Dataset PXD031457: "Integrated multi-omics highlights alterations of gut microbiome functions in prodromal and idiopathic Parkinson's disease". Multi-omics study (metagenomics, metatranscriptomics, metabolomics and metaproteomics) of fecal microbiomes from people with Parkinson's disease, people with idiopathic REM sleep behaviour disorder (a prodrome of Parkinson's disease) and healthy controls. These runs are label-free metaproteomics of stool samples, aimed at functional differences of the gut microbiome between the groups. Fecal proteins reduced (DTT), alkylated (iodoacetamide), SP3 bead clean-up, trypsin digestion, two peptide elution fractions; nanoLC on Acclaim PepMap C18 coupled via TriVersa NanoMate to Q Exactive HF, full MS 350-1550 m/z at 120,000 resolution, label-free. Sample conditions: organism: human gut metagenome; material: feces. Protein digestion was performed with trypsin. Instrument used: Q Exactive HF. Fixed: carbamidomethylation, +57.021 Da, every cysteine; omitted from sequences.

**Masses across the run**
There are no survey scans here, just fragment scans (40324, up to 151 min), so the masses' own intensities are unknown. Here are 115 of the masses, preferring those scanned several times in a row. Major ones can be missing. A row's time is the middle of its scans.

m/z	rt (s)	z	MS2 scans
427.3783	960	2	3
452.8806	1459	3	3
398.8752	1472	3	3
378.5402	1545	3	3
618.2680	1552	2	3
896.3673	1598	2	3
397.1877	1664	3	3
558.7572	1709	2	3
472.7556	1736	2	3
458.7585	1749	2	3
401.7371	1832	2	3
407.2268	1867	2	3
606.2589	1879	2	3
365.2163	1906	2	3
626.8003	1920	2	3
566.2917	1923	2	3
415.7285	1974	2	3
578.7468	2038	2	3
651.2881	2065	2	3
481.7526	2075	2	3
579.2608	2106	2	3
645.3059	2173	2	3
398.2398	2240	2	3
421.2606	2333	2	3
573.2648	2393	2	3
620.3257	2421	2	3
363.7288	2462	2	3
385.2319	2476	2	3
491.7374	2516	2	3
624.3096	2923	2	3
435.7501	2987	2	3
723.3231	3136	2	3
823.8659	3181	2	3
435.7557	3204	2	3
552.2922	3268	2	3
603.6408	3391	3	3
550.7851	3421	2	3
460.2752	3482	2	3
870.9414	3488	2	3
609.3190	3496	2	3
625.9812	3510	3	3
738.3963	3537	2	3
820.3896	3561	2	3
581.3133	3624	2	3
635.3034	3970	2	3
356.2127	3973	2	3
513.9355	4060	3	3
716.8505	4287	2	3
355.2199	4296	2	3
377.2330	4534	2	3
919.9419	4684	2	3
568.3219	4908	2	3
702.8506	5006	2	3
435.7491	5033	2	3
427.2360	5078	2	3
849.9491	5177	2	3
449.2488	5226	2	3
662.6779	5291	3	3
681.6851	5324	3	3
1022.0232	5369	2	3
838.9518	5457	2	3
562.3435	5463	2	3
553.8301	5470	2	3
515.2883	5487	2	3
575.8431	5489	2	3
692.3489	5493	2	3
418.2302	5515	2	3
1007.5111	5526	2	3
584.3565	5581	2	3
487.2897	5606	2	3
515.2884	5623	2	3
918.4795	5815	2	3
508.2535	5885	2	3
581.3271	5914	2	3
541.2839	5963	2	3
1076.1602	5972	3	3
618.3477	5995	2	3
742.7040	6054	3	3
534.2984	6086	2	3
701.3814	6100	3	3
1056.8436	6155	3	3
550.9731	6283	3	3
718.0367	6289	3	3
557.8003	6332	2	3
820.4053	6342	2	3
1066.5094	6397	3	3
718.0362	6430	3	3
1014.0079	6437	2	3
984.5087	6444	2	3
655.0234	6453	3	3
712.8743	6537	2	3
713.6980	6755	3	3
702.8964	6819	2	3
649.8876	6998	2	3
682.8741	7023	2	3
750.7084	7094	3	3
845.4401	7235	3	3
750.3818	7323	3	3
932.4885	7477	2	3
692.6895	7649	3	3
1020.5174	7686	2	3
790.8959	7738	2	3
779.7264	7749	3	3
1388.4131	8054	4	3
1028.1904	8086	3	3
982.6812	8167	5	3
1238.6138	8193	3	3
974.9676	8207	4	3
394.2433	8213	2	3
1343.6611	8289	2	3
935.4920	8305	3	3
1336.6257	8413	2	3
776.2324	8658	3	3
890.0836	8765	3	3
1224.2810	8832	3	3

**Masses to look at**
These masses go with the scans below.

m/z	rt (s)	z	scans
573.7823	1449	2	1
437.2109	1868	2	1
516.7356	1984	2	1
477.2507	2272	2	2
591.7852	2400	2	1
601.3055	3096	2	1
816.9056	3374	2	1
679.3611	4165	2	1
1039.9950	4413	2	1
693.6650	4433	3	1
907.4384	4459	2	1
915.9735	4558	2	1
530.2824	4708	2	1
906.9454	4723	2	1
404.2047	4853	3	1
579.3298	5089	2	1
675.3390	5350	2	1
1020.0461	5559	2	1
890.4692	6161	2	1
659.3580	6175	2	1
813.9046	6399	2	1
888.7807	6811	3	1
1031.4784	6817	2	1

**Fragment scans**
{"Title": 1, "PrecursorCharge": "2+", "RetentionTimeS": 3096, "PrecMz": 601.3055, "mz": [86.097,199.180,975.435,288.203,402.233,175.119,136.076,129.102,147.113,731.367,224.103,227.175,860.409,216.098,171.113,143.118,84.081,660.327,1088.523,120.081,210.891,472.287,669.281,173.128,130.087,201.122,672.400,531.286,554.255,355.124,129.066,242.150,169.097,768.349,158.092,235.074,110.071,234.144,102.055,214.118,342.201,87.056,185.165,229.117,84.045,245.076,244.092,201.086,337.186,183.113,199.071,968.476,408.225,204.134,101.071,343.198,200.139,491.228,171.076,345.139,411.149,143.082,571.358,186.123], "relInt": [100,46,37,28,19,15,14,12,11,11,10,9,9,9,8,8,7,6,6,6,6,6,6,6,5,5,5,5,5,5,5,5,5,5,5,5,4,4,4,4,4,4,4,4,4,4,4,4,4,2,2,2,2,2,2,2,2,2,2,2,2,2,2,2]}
Likeliest peptide: IIDEAEQDLR
Assignment confidence: confident, 98%
Other contenders: -
Marked peaks: 175.119 [y1], 288.203 [y2], 531.286 [y4], 660.327 [y5], 731.367 [y6], 860.409 [y7], 975.435 [y8], 1088.523 [y9], 227.175 [b2], 342.201 [b3], 158.092 [y1-NH3], 199.180 [a2], 201.086 [int(EA)], 201.122 [int(ID-CO)], 216.098 [int(QD-CO)], 229.117 [int(ID)], 244.092 [int(QD)], 245.076 [int(DE)], 84.045 [imm E-H2O], 86.097 [imm L/I], 101.071 [imm Q], 102.055 [imm E], 343.198 [b3 M+1]

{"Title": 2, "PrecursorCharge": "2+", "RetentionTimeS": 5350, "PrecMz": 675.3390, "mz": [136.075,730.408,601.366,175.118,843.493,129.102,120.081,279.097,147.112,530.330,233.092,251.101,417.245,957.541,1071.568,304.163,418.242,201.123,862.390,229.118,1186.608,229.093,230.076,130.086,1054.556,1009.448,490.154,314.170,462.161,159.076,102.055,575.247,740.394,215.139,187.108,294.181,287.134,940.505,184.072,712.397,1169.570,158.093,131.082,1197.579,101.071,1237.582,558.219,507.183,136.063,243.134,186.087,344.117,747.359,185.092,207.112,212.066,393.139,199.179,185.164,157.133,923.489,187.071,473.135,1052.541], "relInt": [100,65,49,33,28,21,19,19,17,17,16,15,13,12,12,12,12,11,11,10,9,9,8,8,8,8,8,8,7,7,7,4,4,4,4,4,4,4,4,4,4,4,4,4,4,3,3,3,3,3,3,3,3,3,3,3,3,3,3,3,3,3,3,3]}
Likeliest peptide: YDNNLEALIER
Assignment confidence: confident, 99%
Other contenders: -
Marked peaks: 175.118 [y1], 304.163 [y2], 417.245 [y3], 530.330 [y4], 601.366 [y5], 730.408 [y6], 843.493 [y7], 957.541 [y8], 1186.608 [y10], 279.097 [b2], 393.139 [b3], 507.183 [b4], 158.093 [y1-NH3], 287.134 [y2-NH3], 712.397 [y6-H2O], 940.505 [y8-NH3], 1054.556 [y9-NH3], 1169.570 [y10-NH3], 490.154 [b4-NH3], 251.101 [a2], 215.139 [int(LE-CO)], 229.093 [int(NN)], 230.076 [int(DN)], 243.134 [int(LE)], 314.170 [int(LEA)], 344.117 [int(DNN)], 102.055 [imm E], 136.075 [imm Y]

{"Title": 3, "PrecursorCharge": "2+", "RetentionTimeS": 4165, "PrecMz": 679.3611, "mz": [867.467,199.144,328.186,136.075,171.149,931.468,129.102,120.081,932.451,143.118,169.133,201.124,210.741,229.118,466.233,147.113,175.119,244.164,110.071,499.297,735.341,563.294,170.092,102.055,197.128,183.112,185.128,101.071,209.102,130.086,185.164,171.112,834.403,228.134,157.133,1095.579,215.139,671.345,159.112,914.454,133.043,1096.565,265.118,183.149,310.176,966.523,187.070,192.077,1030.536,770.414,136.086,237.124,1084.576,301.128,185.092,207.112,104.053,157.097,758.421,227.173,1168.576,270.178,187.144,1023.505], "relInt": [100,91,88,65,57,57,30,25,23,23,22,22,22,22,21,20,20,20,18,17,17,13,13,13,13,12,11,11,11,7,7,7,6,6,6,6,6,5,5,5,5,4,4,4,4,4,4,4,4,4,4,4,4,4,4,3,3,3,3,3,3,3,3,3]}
Likeliest peptide: VVEVPVGDAM[Oxidation]LGR
Assignment confidence: confident, 99%
Other contenders: -
Marked peaks: 175.119 [y1], 563.294 [y5], 735.341 [y7], 834.403 [y8], 931.468 [y9], 466.233 [y9 2+], 1030.536 [y10], 199.144 [b2], 328.186 [b3], 499.297 [y5-CH4SO], 671.345 [y7-CH4SO], 770.414 [y8-CH4SO], 867.467 [y9-CH4SO], 914.454 [y9-NH3], 966.523 [y10-CH4SO], 1095.579 [y11-CH4SO], 310.176 [b3-H2O], 171.149 [a2], 102.055 [imm E], 104.053 [imm M], 1096.565 [y11-CH4SO M+1]

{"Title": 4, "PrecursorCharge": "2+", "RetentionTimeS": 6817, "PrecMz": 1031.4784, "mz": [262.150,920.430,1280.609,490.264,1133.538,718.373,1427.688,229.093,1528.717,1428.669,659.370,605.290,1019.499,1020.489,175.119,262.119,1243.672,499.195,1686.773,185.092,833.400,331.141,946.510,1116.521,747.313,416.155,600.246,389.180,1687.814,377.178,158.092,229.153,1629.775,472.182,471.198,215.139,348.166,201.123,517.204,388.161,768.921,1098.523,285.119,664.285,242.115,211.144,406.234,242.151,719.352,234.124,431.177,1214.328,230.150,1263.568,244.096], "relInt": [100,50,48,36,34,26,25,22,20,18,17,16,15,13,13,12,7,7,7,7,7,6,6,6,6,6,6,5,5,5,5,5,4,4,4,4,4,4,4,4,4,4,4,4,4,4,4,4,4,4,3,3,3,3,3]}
Likeliest peptide: GGNFGTTFFNVSDLDLDSR
Assignment confidence: confident, 99%
Other contenders: -
Marked peaks: 175.119 [y1], 262.150 [y2], 377.178 [y3], 490.264 [y4], 605.290 [y5], 718.373 [y6], 833.400 [y7], 920.430 [y8], 1019.499 [y9], 1133.538 [y10], 1280.609 [y11], 1427.688 [y12], 1528.717 [y13], 1629.775 [y14], 229.093 [b3], 158.092 [y1-NH3], 1116.521 [y10-NH3], 416.155 [b5-NH3], 517.204 [b6-NH3], 234.124 [int(NF-CO)], 262.119 [int(NF)], 431.177 [int(SDLD)], 1020.489 [y9 M+1], 1428.669 [y12 M+1]

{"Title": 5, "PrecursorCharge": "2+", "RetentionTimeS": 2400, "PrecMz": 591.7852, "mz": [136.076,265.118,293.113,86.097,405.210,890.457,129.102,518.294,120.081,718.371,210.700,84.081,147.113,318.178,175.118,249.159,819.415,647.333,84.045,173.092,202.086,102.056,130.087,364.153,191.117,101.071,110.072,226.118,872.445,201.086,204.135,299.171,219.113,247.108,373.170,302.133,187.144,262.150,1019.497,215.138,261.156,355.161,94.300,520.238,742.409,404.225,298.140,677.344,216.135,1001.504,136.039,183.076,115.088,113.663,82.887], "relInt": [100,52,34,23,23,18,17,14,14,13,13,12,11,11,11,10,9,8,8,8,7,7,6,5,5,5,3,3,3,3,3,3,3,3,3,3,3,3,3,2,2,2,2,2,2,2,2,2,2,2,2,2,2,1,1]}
Likeliest peptide: YEATAEISGGGK
Assignment confidence: confident, 99%
Other contenders: -
Marked peaks: 147.113 [y1], 204.135 [y2], 261.156 [y3], 318.178 [y4], 405.210 [y5], 518.294 [y6], 647.333 [y7], 718.371 [y8], 819.415 [y9], 890.457 [y10], 1019.497 [y11], 293.113 [b2], 364.153 [b3], 129.102 [y1-H2O], 130.087 [y1-NH3], 872.445 [y10-H2O], 265.118 [a2], 173.092 [int(AT)], 183.076 [int(EA-H2O)], 201.086 [int(EA)], 202.086 [int(SGG)], 302.133 [int(EAT)], 373.170 [int(EATA)], 84.045 [imm E-H2O], 84.081 [imm K-NH3], 86.097 [imm L/I], 102.056 [imm E], 136.076 [imm Y]

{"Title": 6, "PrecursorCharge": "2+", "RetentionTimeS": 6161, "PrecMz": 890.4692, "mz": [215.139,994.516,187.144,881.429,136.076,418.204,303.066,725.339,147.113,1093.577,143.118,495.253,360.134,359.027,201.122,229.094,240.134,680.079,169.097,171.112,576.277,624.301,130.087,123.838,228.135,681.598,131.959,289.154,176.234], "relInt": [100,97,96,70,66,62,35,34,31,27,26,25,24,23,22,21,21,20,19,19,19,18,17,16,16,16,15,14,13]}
Likeliest peptide: TLINNMVIGVTQGYEK
Assignment confidence: fairly confident, 90%
Other contenders: -
Marked peaks: 147.113 [y1], 624.301 [y5], 725.339 [y6], 881.429 [y8], 994.516 [y9], 1093.577 [y10], 215.139 [b2], 130.087 [y1-NH3], 187.144 [a2], 143.118 [int(IG-CO)], 171.112 [int(IG)], 201.122 [int(VT)], 228.135 [int(IN)], 229.094 [int(NN)], 360.134 [int(NNM)], 136.076 [imm Y]

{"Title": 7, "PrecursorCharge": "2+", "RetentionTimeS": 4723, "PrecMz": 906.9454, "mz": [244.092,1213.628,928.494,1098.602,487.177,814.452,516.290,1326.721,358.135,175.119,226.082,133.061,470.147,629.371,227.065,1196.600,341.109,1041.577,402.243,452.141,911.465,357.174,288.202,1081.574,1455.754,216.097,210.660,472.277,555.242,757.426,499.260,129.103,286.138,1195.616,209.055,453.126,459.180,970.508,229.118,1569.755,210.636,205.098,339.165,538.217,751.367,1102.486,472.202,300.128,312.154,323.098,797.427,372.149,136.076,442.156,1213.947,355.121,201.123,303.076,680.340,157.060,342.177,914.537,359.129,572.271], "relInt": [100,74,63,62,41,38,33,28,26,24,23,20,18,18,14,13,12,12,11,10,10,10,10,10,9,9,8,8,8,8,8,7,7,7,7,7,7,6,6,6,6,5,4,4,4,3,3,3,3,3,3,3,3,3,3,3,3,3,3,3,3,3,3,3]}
Likeliest peptide: DQNEIDGLNGQINNLR
Assignment confidence: confident, 99%
Other contenders: -
Marked peaks: 175.119 [y1], 288.202 [y2], 402.243 [y3], 516.290 [y4], 629.371 [y5], 757.426 [y6], 814.452 [y7], 928.494 [y8], 1041.577 [y9], 1098.602 [y10], 1213.628 [y11], 1326.721 [y12], 1455.754 [y13], 244.092 [b2], 358.135 [b3], 487.177 [b4], 499.260 [y4-NH3], 797.427 [y7-NH3], 911.465 [y8-NH3], 1081.574 [y10-NH3], 1195.616 [y11-H2O], 1196.600 [y11-NH3], 226.082 [b2-H2O], 227.065 [b2-NH3], 341.109 [b3-NH3], 470.147 [b4-NH3], 216.097 [a2], 459.180 [a4], 201.123 [int(ID-CO)], 229.118 [int(ID)], 286.138 [int(IDG)], 300.128 [int(NGQ)], 339.165 [int(NEI-H2O)], 342.177 [int(INN)], 357.174 [int(NEI)], 372.149 [int(QNE)], 472.202 [int(NEID)]

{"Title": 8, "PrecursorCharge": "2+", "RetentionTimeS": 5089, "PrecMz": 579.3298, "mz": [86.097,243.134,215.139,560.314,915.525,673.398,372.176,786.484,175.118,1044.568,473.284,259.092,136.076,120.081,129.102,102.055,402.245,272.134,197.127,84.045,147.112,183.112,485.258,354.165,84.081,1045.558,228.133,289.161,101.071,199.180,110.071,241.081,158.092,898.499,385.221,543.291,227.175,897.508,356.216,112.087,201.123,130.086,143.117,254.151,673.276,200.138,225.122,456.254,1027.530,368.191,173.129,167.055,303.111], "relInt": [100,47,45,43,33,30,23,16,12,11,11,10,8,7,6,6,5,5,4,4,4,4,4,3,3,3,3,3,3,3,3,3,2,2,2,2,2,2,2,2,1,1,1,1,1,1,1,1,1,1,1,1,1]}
Likeliest peptide: IEELLSALNR
Assignment confidence: confident, 99%
Other contenders: -
Marked peaks: 175.118 [y1], 289.161 [y2], 402.245 [y3], 473.284 [y4], 560.314 [y5], 673.398 [y6], 786.484 [y7], 915.525 [y8], 1044.568 [y9], 243.134 [b2], 372.176 [b3], 485.258 [b4], 158.092 [y1-NH3], 272.134 [y2-NH3], 385.221 [y3-NH3], 456.254 [y4-NH3], 543.291 [y5-NH3], 897.508 [y8-H2O], 898.499 [y8-NH3], 225.122 [b2-H2O], 354.165 [b3-H2O], 215.139 [a2], 173.129 [int(LS-CO)], 183.112 [int(LS-H2O)], 199.180 [int(LL-CO)], 200.138 [int(LN-CO)], 201.123 [int(LS)], 227.175 [int(LL)], 228.133 [int(LN)], 241.081 [int(EE-H2O)], 259.092 [int(EE)], 356.216 [int(ELL)], 84.045 [imm E-H2O], 86.097 [imm L/I], 102.055 [imm E], 112.087 [imm R-NH3], 1045.558 [y9 M+1]

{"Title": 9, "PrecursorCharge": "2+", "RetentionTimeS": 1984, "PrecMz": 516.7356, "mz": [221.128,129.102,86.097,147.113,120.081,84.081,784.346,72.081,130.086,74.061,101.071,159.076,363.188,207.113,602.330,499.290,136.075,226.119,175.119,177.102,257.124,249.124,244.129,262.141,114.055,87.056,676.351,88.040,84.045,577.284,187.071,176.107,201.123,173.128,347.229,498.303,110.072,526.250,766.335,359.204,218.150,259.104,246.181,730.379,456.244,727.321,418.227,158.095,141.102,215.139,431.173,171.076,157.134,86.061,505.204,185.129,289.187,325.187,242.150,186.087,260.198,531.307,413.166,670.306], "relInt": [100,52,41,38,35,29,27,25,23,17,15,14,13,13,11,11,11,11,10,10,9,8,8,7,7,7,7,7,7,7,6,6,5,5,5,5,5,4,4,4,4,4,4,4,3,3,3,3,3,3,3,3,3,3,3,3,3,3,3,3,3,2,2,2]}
Likeliest peptide: TFGGGSYTDK
Assignment confidence: confident, 99%
Other contenders: -
Marked peaks: 147.113 [y1], 262.141 [y2], 363.188 [y3], 526.250 [y4], 727.321 [y7], 784.346 [y8], 249.124 [b2], 129.102 [y1-H2O], 130.086 [y1-NH3], 244.129 [y2-H2O], 766.335 [y8-H2O], 74.061 [a1], 221.128 [a2], 259.104 [int(GGGS)], 84.081 [imm K-NH3], 88.040 [imm D], 120.081 [imm F], 136.075 [imm Y]

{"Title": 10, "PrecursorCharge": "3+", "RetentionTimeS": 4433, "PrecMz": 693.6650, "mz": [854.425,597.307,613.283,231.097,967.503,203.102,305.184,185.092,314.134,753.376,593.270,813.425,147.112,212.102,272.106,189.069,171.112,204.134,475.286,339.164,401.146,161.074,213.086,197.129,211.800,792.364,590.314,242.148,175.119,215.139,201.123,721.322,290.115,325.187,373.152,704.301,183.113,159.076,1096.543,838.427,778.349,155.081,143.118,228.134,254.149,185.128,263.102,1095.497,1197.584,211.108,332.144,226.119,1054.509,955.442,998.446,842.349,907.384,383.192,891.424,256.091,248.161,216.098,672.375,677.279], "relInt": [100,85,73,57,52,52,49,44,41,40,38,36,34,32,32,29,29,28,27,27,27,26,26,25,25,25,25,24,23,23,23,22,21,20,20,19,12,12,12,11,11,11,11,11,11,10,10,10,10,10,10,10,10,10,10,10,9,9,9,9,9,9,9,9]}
Likeliest peptide: IGAFGLTEPGAGTDAQGCQTK
Assignment confidence: fairly confident, 90%
Other contenders: -
Marked peaks: 147.112 [y1], 248.161 [y2], 593.270 [y5], 721.322 [y6], 792.364 [y7], 907.384 [y8], 613.283 [y18 3+], 171.112 [b2], 242.148 [b3], 704.301 [y6-NH3], 143.118 [a2]

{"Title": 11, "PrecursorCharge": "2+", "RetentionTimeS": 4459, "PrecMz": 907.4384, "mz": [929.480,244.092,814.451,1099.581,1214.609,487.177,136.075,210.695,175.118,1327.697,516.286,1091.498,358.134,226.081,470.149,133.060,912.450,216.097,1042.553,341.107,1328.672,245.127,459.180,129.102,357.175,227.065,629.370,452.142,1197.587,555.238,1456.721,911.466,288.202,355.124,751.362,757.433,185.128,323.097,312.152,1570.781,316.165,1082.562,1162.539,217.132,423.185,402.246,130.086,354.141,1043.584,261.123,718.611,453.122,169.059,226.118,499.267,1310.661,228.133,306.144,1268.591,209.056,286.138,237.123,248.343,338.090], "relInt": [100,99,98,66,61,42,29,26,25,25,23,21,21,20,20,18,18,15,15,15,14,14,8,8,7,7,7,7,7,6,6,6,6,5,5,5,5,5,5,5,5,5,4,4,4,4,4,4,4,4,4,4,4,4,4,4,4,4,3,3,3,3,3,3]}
Relative to scan 7, this peptide measures about 0.99 Da heavier. Shared peaks include scan 7's b4, y1, y2, y3, y4, y5, y6 and y7. Shifted by that mass: that scan's y8 to 929.480, y9 to 1042.553, y10 to 1099.581, y11 to 1214.609, y12 to 1327.697.
Likeliest peptide: DQNEIDGLN[Deamidated]GQINNLR
Assignment confidence: confident, 99%
Other contenders: -
Marked peaks: 175.118 [y1], 288.202 [y2], 402.246 [y3], 516.286 [y4], 629.370 [y5], 757.433 [y6], 814.451 [y7], 929.480 [y8], 1042.553 [y9], 1099.581 [y10], 1214.609 [y11], 1327.697 [y12], 1456.721 [y13], 1570.781 [y14], 244.092 [b2], 358.134 [b3], 487.177 [b4], 499.267 [y4-NH3], 912.450 [y8-NH3], 1082.562 [y10-NH3], 1197.587 [y11-NH3], 1310.661 [y12-NH3], 226.081 [b2-H2O], 227.065 [b2-NH3], 341.107 [b3-NH3], 470.149 [b4-NH3], 216.097 [a2], 459.180 [a4], 228.133 [int(IN)], 286.138 [int(IDG)], 357.175 [int(NEI)]

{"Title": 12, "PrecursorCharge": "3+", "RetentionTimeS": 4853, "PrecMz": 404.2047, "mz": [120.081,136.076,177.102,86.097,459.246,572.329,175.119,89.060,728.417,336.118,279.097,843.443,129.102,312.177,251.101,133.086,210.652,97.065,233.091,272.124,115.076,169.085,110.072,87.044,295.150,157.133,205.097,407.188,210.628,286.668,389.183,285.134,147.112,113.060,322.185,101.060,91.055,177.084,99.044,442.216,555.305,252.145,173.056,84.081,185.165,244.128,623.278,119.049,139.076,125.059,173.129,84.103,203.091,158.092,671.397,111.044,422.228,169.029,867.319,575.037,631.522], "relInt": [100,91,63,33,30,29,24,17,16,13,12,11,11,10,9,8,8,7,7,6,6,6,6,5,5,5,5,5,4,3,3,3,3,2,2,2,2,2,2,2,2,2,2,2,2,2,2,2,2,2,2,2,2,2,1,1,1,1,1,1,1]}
Likeliest peptide: GFYDGVIFHR
Assignment confidence: confident, 99%
Other contenders: -
Marked peaks: 175.119 [y1], 312.177 [y2], 459.246 [y3], 572.329 [y4], 286.668 [y4 2+], 671.397 [y5], 728.417 [y6], 843.443 [y7], 422.228 [y7 2+], 205.097 [b2], 158.092 [y1-NH3], 295.150 [y2-NH3], 442.216 [y3-NH3], 555.305 [y4-NH3], 177.102 [a2], 173.056 [int(DG)], 251.101 [int(YD-CO)], 272.124 [int(DGV)], 279.097 [int(YD)], 285.134 [int(FH)], 336.118 [int(YDG)], 86.097 [imm L/I], 110.072 [imm H], 120.081 [imm F], 136.076 [imm Y]

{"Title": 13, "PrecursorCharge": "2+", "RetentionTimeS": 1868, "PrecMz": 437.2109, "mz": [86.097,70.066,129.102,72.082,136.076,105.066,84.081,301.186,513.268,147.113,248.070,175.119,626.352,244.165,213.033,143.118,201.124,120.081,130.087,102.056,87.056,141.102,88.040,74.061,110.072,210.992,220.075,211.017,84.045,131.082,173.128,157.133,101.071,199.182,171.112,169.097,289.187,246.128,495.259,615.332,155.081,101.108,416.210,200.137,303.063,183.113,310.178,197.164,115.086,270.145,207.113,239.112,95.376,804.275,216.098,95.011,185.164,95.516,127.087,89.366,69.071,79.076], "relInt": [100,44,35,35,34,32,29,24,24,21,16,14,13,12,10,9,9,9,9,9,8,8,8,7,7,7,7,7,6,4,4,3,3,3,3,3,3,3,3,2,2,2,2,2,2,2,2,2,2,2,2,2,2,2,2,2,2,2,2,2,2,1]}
Likeliest peptide: SCIPDGPK
Assignment confidence: tentative, 50%
Other contenders: SCLPDGPK (tentative, 50%)
The I/L forms fit the peaks equally well.
Marked peaks, assuming the first: 147.113 [y1], 244.165 [y2], 301.186 [y3], 416.210 [y4], 513.268 [y5], 626.352 [y6], 248.070 [b2], 129.102 [y1-H2O], 130.087 [y1-NH3], 495.259 [y5-H2O], 220.075 [a2], 127.087 [int(GP-CO)], 155.081 [int(GP)], 70.066 [imm P], 84.081 [imm K-NH3], 86.097 [imm L/I], 88.040 [imm D], 101.108 [imm K]

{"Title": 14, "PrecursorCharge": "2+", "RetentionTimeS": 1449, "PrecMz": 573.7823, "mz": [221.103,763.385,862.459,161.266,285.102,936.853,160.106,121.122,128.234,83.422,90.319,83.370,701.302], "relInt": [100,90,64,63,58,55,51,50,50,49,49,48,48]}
Likeliest peptide: M[Oxidation]HVATSTIDR
Assignment confidence: tentative, 60%
Other contenders: -
Marked peaks: 763.385 [y7], 862.459 [y8], 285.102 [b2], 221.103 [b2-CH4SO]

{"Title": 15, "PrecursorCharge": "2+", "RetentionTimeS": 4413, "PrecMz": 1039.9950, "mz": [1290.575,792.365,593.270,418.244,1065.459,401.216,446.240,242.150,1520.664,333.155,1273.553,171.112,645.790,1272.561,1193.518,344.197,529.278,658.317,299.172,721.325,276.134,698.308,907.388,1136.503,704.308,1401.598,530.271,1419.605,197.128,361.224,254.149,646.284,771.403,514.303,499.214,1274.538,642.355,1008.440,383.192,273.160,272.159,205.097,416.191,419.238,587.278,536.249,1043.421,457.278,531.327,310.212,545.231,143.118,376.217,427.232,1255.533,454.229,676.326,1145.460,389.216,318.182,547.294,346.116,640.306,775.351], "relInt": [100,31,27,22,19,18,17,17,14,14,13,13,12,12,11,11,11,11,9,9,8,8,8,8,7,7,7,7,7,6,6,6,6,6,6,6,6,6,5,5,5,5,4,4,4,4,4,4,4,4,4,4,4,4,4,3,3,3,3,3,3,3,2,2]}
Same neutral mass as scan 10, in a different charge state and at about the same time. The peaks in common include scan 10's b2, b3, y5, y6, y7 and y8.
Likeliest peptide: IGAFGLTEPGAGTDAQGCQTK
Assignment confidence: confident, 99%
Other contenders: -
Marked peaks: 376.217 [y3], 536.249 [y4], 593.270 [y5], 721.325 [y6], 792.365 [y7], 907.388 [y8], 1008.440 [y9], 1065.459 [y10], 1136.503 [y11], 1193.518 [y12], 1290.575 [y13], 645.790 [y13 2+], 1419.605 [y14], 1520.664 [y15], 171.112 [b2], 242.150 [b3], 389.216 [b4], 446.240 [b5], 704.308 [y6-NH3], 1272.561 [y13-H2O], 1273.553 [y13-NH3], 1401.598 [y14-H2O], 642.355 [b7-H2O], 771.403 [b8-H2O], 143.118 [a2], 361.224 [a4], 418.244 [a5], 205.097 [int(FG)], 254.149 [int(GLT-H2O)], 272.159 [int(GLT)], 276.134 [int(GAF)], 318.182 [int(FGL)], 333.155 [int(GAFG)], 346.116 [int(QGC)], 499.214 [int(PGAGTD)], 646.284 [y13 2+ M+1], 1274.538 [y13-NH3 M+1]

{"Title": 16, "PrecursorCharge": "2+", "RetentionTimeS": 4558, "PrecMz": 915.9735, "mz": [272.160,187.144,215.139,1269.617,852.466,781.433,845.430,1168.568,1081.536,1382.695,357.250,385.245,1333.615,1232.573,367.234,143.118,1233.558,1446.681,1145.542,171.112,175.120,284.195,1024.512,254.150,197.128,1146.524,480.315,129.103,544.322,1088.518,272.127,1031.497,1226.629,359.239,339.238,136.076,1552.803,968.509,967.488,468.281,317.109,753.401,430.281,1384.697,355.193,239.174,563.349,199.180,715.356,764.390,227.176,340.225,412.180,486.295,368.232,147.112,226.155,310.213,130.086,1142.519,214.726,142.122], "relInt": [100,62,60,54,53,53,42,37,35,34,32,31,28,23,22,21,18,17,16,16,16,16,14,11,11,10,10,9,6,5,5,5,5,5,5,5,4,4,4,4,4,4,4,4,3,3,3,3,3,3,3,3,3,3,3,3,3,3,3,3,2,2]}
Likeliest peptide: TIGILTSGGDAPGM[Oxidation]NAAIR
Assignment confidence: confident, 98%
Other contenders: -
Marked peaks: 175.120 [y1], 359.239 [y3], 430.281 [y4], 544.322 [y5], 845.430 [y8], 1031.497 [y10], 1088.518 [y11], 1145.542 [y12], 1232.573 [y13], 1333.615 [y14], 215.139 [b2], 272.160 [b3], 385.245 [b4], 781.433 [y8-CH4SO], 852.466 [y9-CH4SO], 967.488 [y10-CH4SO], 1024.512 [y11-CH4SO], 1081.536 [y12-CH4SO], 1168.568 [y13-CH4SO], 1382.695 [y15-CH4SO], 1552.803 [y17-CH4SO], 197.128 [b2-H2O], 254.150 [b3-H2O], 367.234 [b4-H2O], 480.315 [b5-H2O], 968.509 [b11-H2O], 1269.617 [b14-H2O], 187.144 [a2], 357.250 [a4], 143.118 [int(IG-CO)], 171.112 [int(IG)], 199.180 [int(IL-CO)], 227.176 [int(IL)], 284.195 [int(IGI)], 317.109 [int(SGGD)], 368.232 [b4-H2O M+1], 1233.558 [y13 M+1]

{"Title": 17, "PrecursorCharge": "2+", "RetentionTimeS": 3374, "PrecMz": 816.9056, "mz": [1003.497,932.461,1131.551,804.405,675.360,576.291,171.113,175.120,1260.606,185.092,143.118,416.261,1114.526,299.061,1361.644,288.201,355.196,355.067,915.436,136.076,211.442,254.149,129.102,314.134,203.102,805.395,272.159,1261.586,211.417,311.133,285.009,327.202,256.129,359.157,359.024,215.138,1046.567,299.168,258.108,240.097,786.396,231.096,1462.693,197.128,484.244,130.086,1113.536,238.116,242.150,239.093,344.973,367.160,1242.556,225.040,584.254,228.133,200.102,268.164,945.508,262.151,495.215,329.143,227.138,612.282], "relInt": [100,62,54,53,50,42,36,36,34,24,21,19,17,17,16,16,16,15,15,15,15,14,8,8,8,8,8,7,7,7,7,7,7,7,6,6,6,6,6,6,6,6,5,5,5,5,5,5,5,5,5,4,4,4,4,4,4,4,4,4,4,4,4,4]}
Likeliest peptide: VATTEQAQEVCGAIR
Assignment confidence: confident, 99%
Other contenders: -
Marked peaks: 175.120 [y1], 288.201 [y2], 416.261 [y4], 576.291 [y5], 675.360 [y6], 804.405 [y7], 932.461 [y8], 1003.497 [y9], 1131.551 [y10], 1260.606 [y11], 1361.644 [y12], 1462.693 [y13], 171.113 [b2], 272.159 [b3], 786.396 [y7-H2O], 915.436 [y8-NH3], 1113.536 [y10-H2O], 1114.526 [y10-NH3], 254.149 [b3-H2O], 355.196 [b4-H2O], 484.244 [b5-H2O], 143.118 [a2], 185.092 [int(TT-H2O)], 200.102 [int(QA)], 203.102 [int(TT)], 231.096 [int(TE)], 240.097 [int(EQ-H2O)], 242.150 [int(GAI)], 258.108 [int(EQ)], 311.133 [int(EQA-H2O)], 329.143 [int(EQA)], 359.157 [int(TEQ)], 805.395 [y7 M+1]

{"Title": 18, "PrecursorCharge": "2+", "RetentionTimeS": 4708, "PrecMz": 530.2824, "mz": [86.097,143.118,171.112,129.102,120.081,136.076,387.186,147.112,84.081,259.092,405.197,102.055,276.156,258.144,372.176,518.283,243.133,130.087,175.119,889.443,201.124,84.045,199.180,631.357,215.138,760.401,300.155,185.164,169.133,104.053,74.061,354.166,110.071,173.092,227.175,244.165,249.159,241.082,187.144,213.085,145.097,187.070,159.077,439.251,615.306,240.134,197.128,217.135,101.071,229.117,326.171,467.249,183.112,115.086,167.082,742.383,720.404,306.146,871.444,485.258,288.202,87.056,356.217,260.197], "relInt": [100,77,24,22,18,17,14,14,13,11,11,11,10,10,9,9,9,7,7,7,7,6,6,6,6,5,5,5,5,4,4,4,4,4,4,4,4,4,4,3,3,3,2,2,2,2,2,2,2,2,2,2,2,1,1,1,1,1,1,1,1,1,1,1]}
Likeliest peptide: GLEELIEEK
Assignment confidence: confident, 99%
Other contenders: -
Marked peaks: 147.112 [y1], 276.156 [y2], 405.197 [y3], 518.283 [y4], 631.357 [y5], 760.401 [y6], 889.443 [y7], 171.112 [b2], 300.155 [b3], 129.102 [y1-H2O], 130.087 [y1-NH3], 258.144 [y2-H2O], 387.186 [y3-H2O], 742.383 [y6-H2O], 871.444 [y7-H2O], 143.118 [a2], 199.180 [int(LI-CO)], 215.138 [int(LE-CO)], 227.175 [int(LI)], 241.082 [int(EE-H2O)], 243.133 [int(LE)], 259.092 [int(EE)], 354.166 [int(LEE-H2O)], 356.217 [int(ELI)], 372.176 [int(LEE)], 485.258 [int(LEEL)], 84.045 [imm E-H2O], 84.081 [imm K-NH3], 86.097 [imm L/I], 102.055 [imm E]

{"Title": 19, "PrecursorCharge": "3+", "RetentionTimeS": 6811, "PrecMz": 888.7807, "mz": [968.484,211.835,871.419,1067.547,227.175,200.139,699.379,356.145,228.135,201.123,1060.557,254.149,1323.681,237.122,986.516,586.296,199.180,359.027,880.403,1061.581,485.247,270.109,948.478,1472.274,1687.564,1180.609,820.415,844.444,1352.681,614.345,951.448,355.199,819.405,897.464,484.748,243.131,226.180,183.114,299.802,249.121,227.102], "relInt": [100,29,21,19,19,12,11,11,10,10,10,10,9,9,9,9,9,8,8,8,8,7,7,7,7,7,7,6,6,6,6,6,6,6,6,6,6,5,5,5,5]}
Likeliest peptide: NLPEEVTQGTLEGDIVPGDITFYR isolated at M+1
Assignment confidence: fairly confident, 90%
Other contenders: -
Marked peaks: 485.247 [y3], 243.131 [y3 2+], 586.296 [y4], 699.379 [y5], 871.419 [y7], 484.748 [y8 2+], 1067.547 [y9], 1180.609 [y10], 1352.681 [y12], 228.135 [b2], 968.484 [b9], 951.448 [b9-NH3], 200.139 [a2], 183.114 [int(VT-H2O)], 201.123 [int(VT)], 227.102 [int(PE)], 249.121 [int(TF)], 254.149 [int(VPG)], 270.109 [int(PGD)], 356.145 [int(PEE)]

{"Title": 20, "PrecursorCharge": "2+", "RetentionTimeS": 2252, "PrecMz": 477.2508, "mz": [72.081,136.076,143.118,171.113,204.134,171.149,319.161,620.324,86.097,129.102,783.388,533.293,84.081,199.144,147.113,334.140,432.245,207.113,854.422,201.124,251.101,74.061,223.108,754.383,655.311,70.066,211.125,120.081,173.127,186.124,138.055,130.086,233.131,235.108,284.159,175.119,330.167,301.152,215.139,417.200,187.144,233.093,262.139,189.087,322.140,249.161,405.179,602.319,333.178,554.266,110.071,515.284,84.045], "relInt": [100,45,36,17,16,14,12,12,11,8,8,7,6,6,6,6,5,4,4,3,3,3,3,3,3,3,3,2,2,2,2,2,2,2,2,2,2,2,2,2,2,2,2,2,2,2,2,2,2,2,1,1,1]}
Likeliest peptide: SLGYTIDGK
Assignment confidence: confident, 98%
Other contenders: -
Marked peaks: 147.113 [y1], 204.134 [y2], 319.161 [y3], 432.245 [y4], 533.293 [y5], 201.124 [b2], 129.102 [y1-H2O], 130.086 [y1-NH3], 186.124 [y2-H2O], 301.152 [y3-H2O], 515.284 [y5-H2O], 173.127 [a2], 322.140 [int(GYT)], 330.167 [int(TID)], 74.061 [imm T], 84.081 [imm K-NH3], 86.097 [imm L/I], 136.076 [imm Y]

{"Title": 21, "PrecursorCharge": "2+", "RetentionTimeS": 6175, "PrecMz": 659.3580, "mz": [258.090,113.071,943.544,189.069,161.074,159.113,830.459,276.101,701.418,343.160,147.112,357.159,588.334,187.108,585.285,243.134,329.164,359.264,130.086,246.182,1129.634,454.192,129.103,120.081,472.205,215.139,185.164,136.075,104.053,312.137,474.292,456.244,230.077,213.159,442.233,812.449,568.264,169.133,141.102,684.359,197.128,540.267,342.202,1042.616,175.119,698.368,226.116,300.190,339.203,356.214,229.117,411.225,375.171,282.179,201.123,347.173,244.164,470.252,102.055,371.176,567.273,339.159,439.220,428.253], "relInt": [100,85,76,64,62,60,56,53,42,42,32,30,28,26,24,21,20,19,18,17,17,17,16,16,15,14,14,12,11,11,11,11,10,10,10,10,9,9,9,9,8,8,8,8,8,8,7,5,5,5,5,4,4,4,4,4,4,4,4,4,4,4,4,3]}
Likeliest peptide: GMSVLELNDLVK
Assignment confidence: confident, 99%
Other contenders: -
Marked peaks: 147.112 [y1], 246.182 [y2], 359.264 [y3], 474.292 [y4], 588.334 [y5], 701.418 [y6], 830.459 [y7], 943.544 [y8], 1042.616 [y9], 189.069 [b2], 276.101 [b3], 375.171 [b4], 129.103 [y1-H2O], 130.086 [y1-NH3], 812.449 [y7-H2O], 258.090 [b3-H2O], 357.159 [b4-H2O], 161.074 [a2], 347.173 [a4], 159.113 [int(SV-CO)], 185.164 [int(VL-CO)], 187.108 [int(SV)], 201.123 [int(DL-CO)], 213.159 [int(VL)], 215.139 [int(LE-CO)], 229.117 [int(DL)], 230.077 [int(ND)], 243.134 [int(LE)], 282.179 [int(SVL-H2O)], 300.190 [int(SVL)], 342.202 [int(VLE)], 343.160 [int(LND)], 356.214 [int(LEL)], 442.233 [int(NDLV)], 456.244 [int(LNDL)], 472.205 [int(ELND)], 102.055 [imm E], 104.053 [imm M]

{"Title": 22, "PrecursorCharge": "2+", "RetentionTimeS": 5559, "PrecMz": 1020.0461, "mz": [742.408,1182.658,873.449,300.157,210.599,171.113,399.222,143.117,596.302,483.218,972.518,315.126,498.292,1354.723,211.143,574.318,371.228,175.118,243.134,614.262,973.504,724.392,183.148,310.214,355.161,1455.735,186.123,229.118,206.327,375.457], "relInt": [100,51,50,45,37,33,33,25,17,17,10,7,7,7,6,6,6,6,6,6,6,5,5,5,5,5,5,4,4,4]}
Likeliest peptide: GLEVVSTGNPIVMPAGEQIK
Assignment confidence: fairly confident, 90%
Other contenders: -
Marked peaks: 574.318 [y5], 742.408 [y7], 873.449 [y8], 972.518 [y9], 1182.658 [y11], 171.113 [b2], 300.157 [b3], 399.222 [b4], 498.292 [b5], 371.228 [y3-NH3], 724.392 [y7-H2O], 143.117 [a2], 183.148 [int(PI-CO)], 211.143 [int(PI)], 229.118 [int(EV)], 243.134 [int(LE)], 310.214 [int(PIV)], 315.126 [int(GEQ)], 355.161 [int(PAGE)], 483.218 [int(PAGEQ)], 596.302 [int(PAGEQI)]

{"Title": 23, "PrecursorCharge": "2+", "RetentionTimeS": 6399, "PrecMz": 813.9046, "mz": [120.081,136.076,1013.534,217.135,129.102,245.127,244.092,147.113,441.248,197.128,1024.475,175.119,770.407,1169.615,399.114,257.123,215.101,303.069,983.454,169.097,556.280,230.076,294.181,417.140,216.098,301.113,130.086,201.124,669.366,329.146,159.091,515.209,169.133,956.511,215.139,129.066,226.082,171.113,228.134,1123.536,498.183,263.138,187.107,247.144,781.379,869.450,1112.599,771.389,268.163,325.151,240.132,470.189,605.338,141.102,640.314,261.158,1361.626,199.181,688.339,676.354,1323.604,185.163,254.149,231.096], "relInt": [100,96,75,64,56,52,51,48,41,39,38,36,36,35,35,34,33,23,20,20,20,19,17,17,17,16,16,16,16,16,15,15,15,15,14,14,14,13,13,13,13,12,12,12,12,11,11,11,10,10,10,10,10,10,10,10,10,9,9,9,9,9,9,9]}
Likeliest peptide: VDNEGVGSVTLDFFK
Assignment confidence: confident, 99%
Other contenders: -
Marked peaks: 147.113 [y1], 294.181 [y2], 441.248 [y3], 556.280 [y4], 669.366 [y5], 770.407 [y6], 956.511 [y8], 1013.534 [y9], 1112.599 [y10], 1169.615 [y11], 215.101 [b2], 329.146 [b3], 515.209 [b5], 129.102 [y1-H2O], 130.086 [y1-NH3], 498.183 [b5-NH3], 187.107 [a2], 301.113 [int(NEG)], 120.081 [imm F]

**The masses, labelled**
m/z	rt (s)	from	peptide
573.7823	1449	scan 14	M[Oxidation]HVATSTIDR (uncertain)
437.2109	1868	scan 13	SCIPDGPK (I or L uncertain)
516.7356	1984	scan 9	TFGGGSYTDK
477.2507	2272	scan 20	SLGYTIDGK
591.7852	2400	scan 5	YEATAEISGGGK
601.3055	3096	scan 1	IIDEAEQDLR
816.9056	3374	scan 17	VATTEQAQEVCGAIR
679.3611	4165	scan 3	VVEVPVGDAM[Oxidation]LGR
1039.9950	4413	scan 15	IGAFGLTEPGAGTDAQGCQTK
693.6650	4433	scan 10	IGAFGLTEPGAGTDAQGCQTK
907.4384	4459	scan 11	DQNEIDGLN[Deamidated]GQINNLR
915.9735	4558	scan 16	TIGILTSGGDAPGM[Oxidation]NAAIR
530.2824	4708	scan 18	GLEELIEEK
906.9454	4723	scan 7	DQNEIDGLNGQINNLR
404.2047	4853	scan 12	GFYDGVIFHR
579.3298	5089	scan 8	IEELLSALNR
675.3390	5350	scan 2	YDNNLEALIER
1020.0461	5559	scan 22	GLEVVSTGNPIVMPAGEQIK
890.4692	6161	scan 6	TLINNMVIGVTQGYEK
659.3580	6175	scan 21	GMSVLELNDLVK
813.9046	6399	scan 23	VDNEGVGSVTLDFFK
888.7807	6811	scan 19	NLPEEVTQGTLEGDIVPGDITFYR isolated at M+1
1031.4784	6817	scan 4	GGNFGTTFFNVSDLDLDSR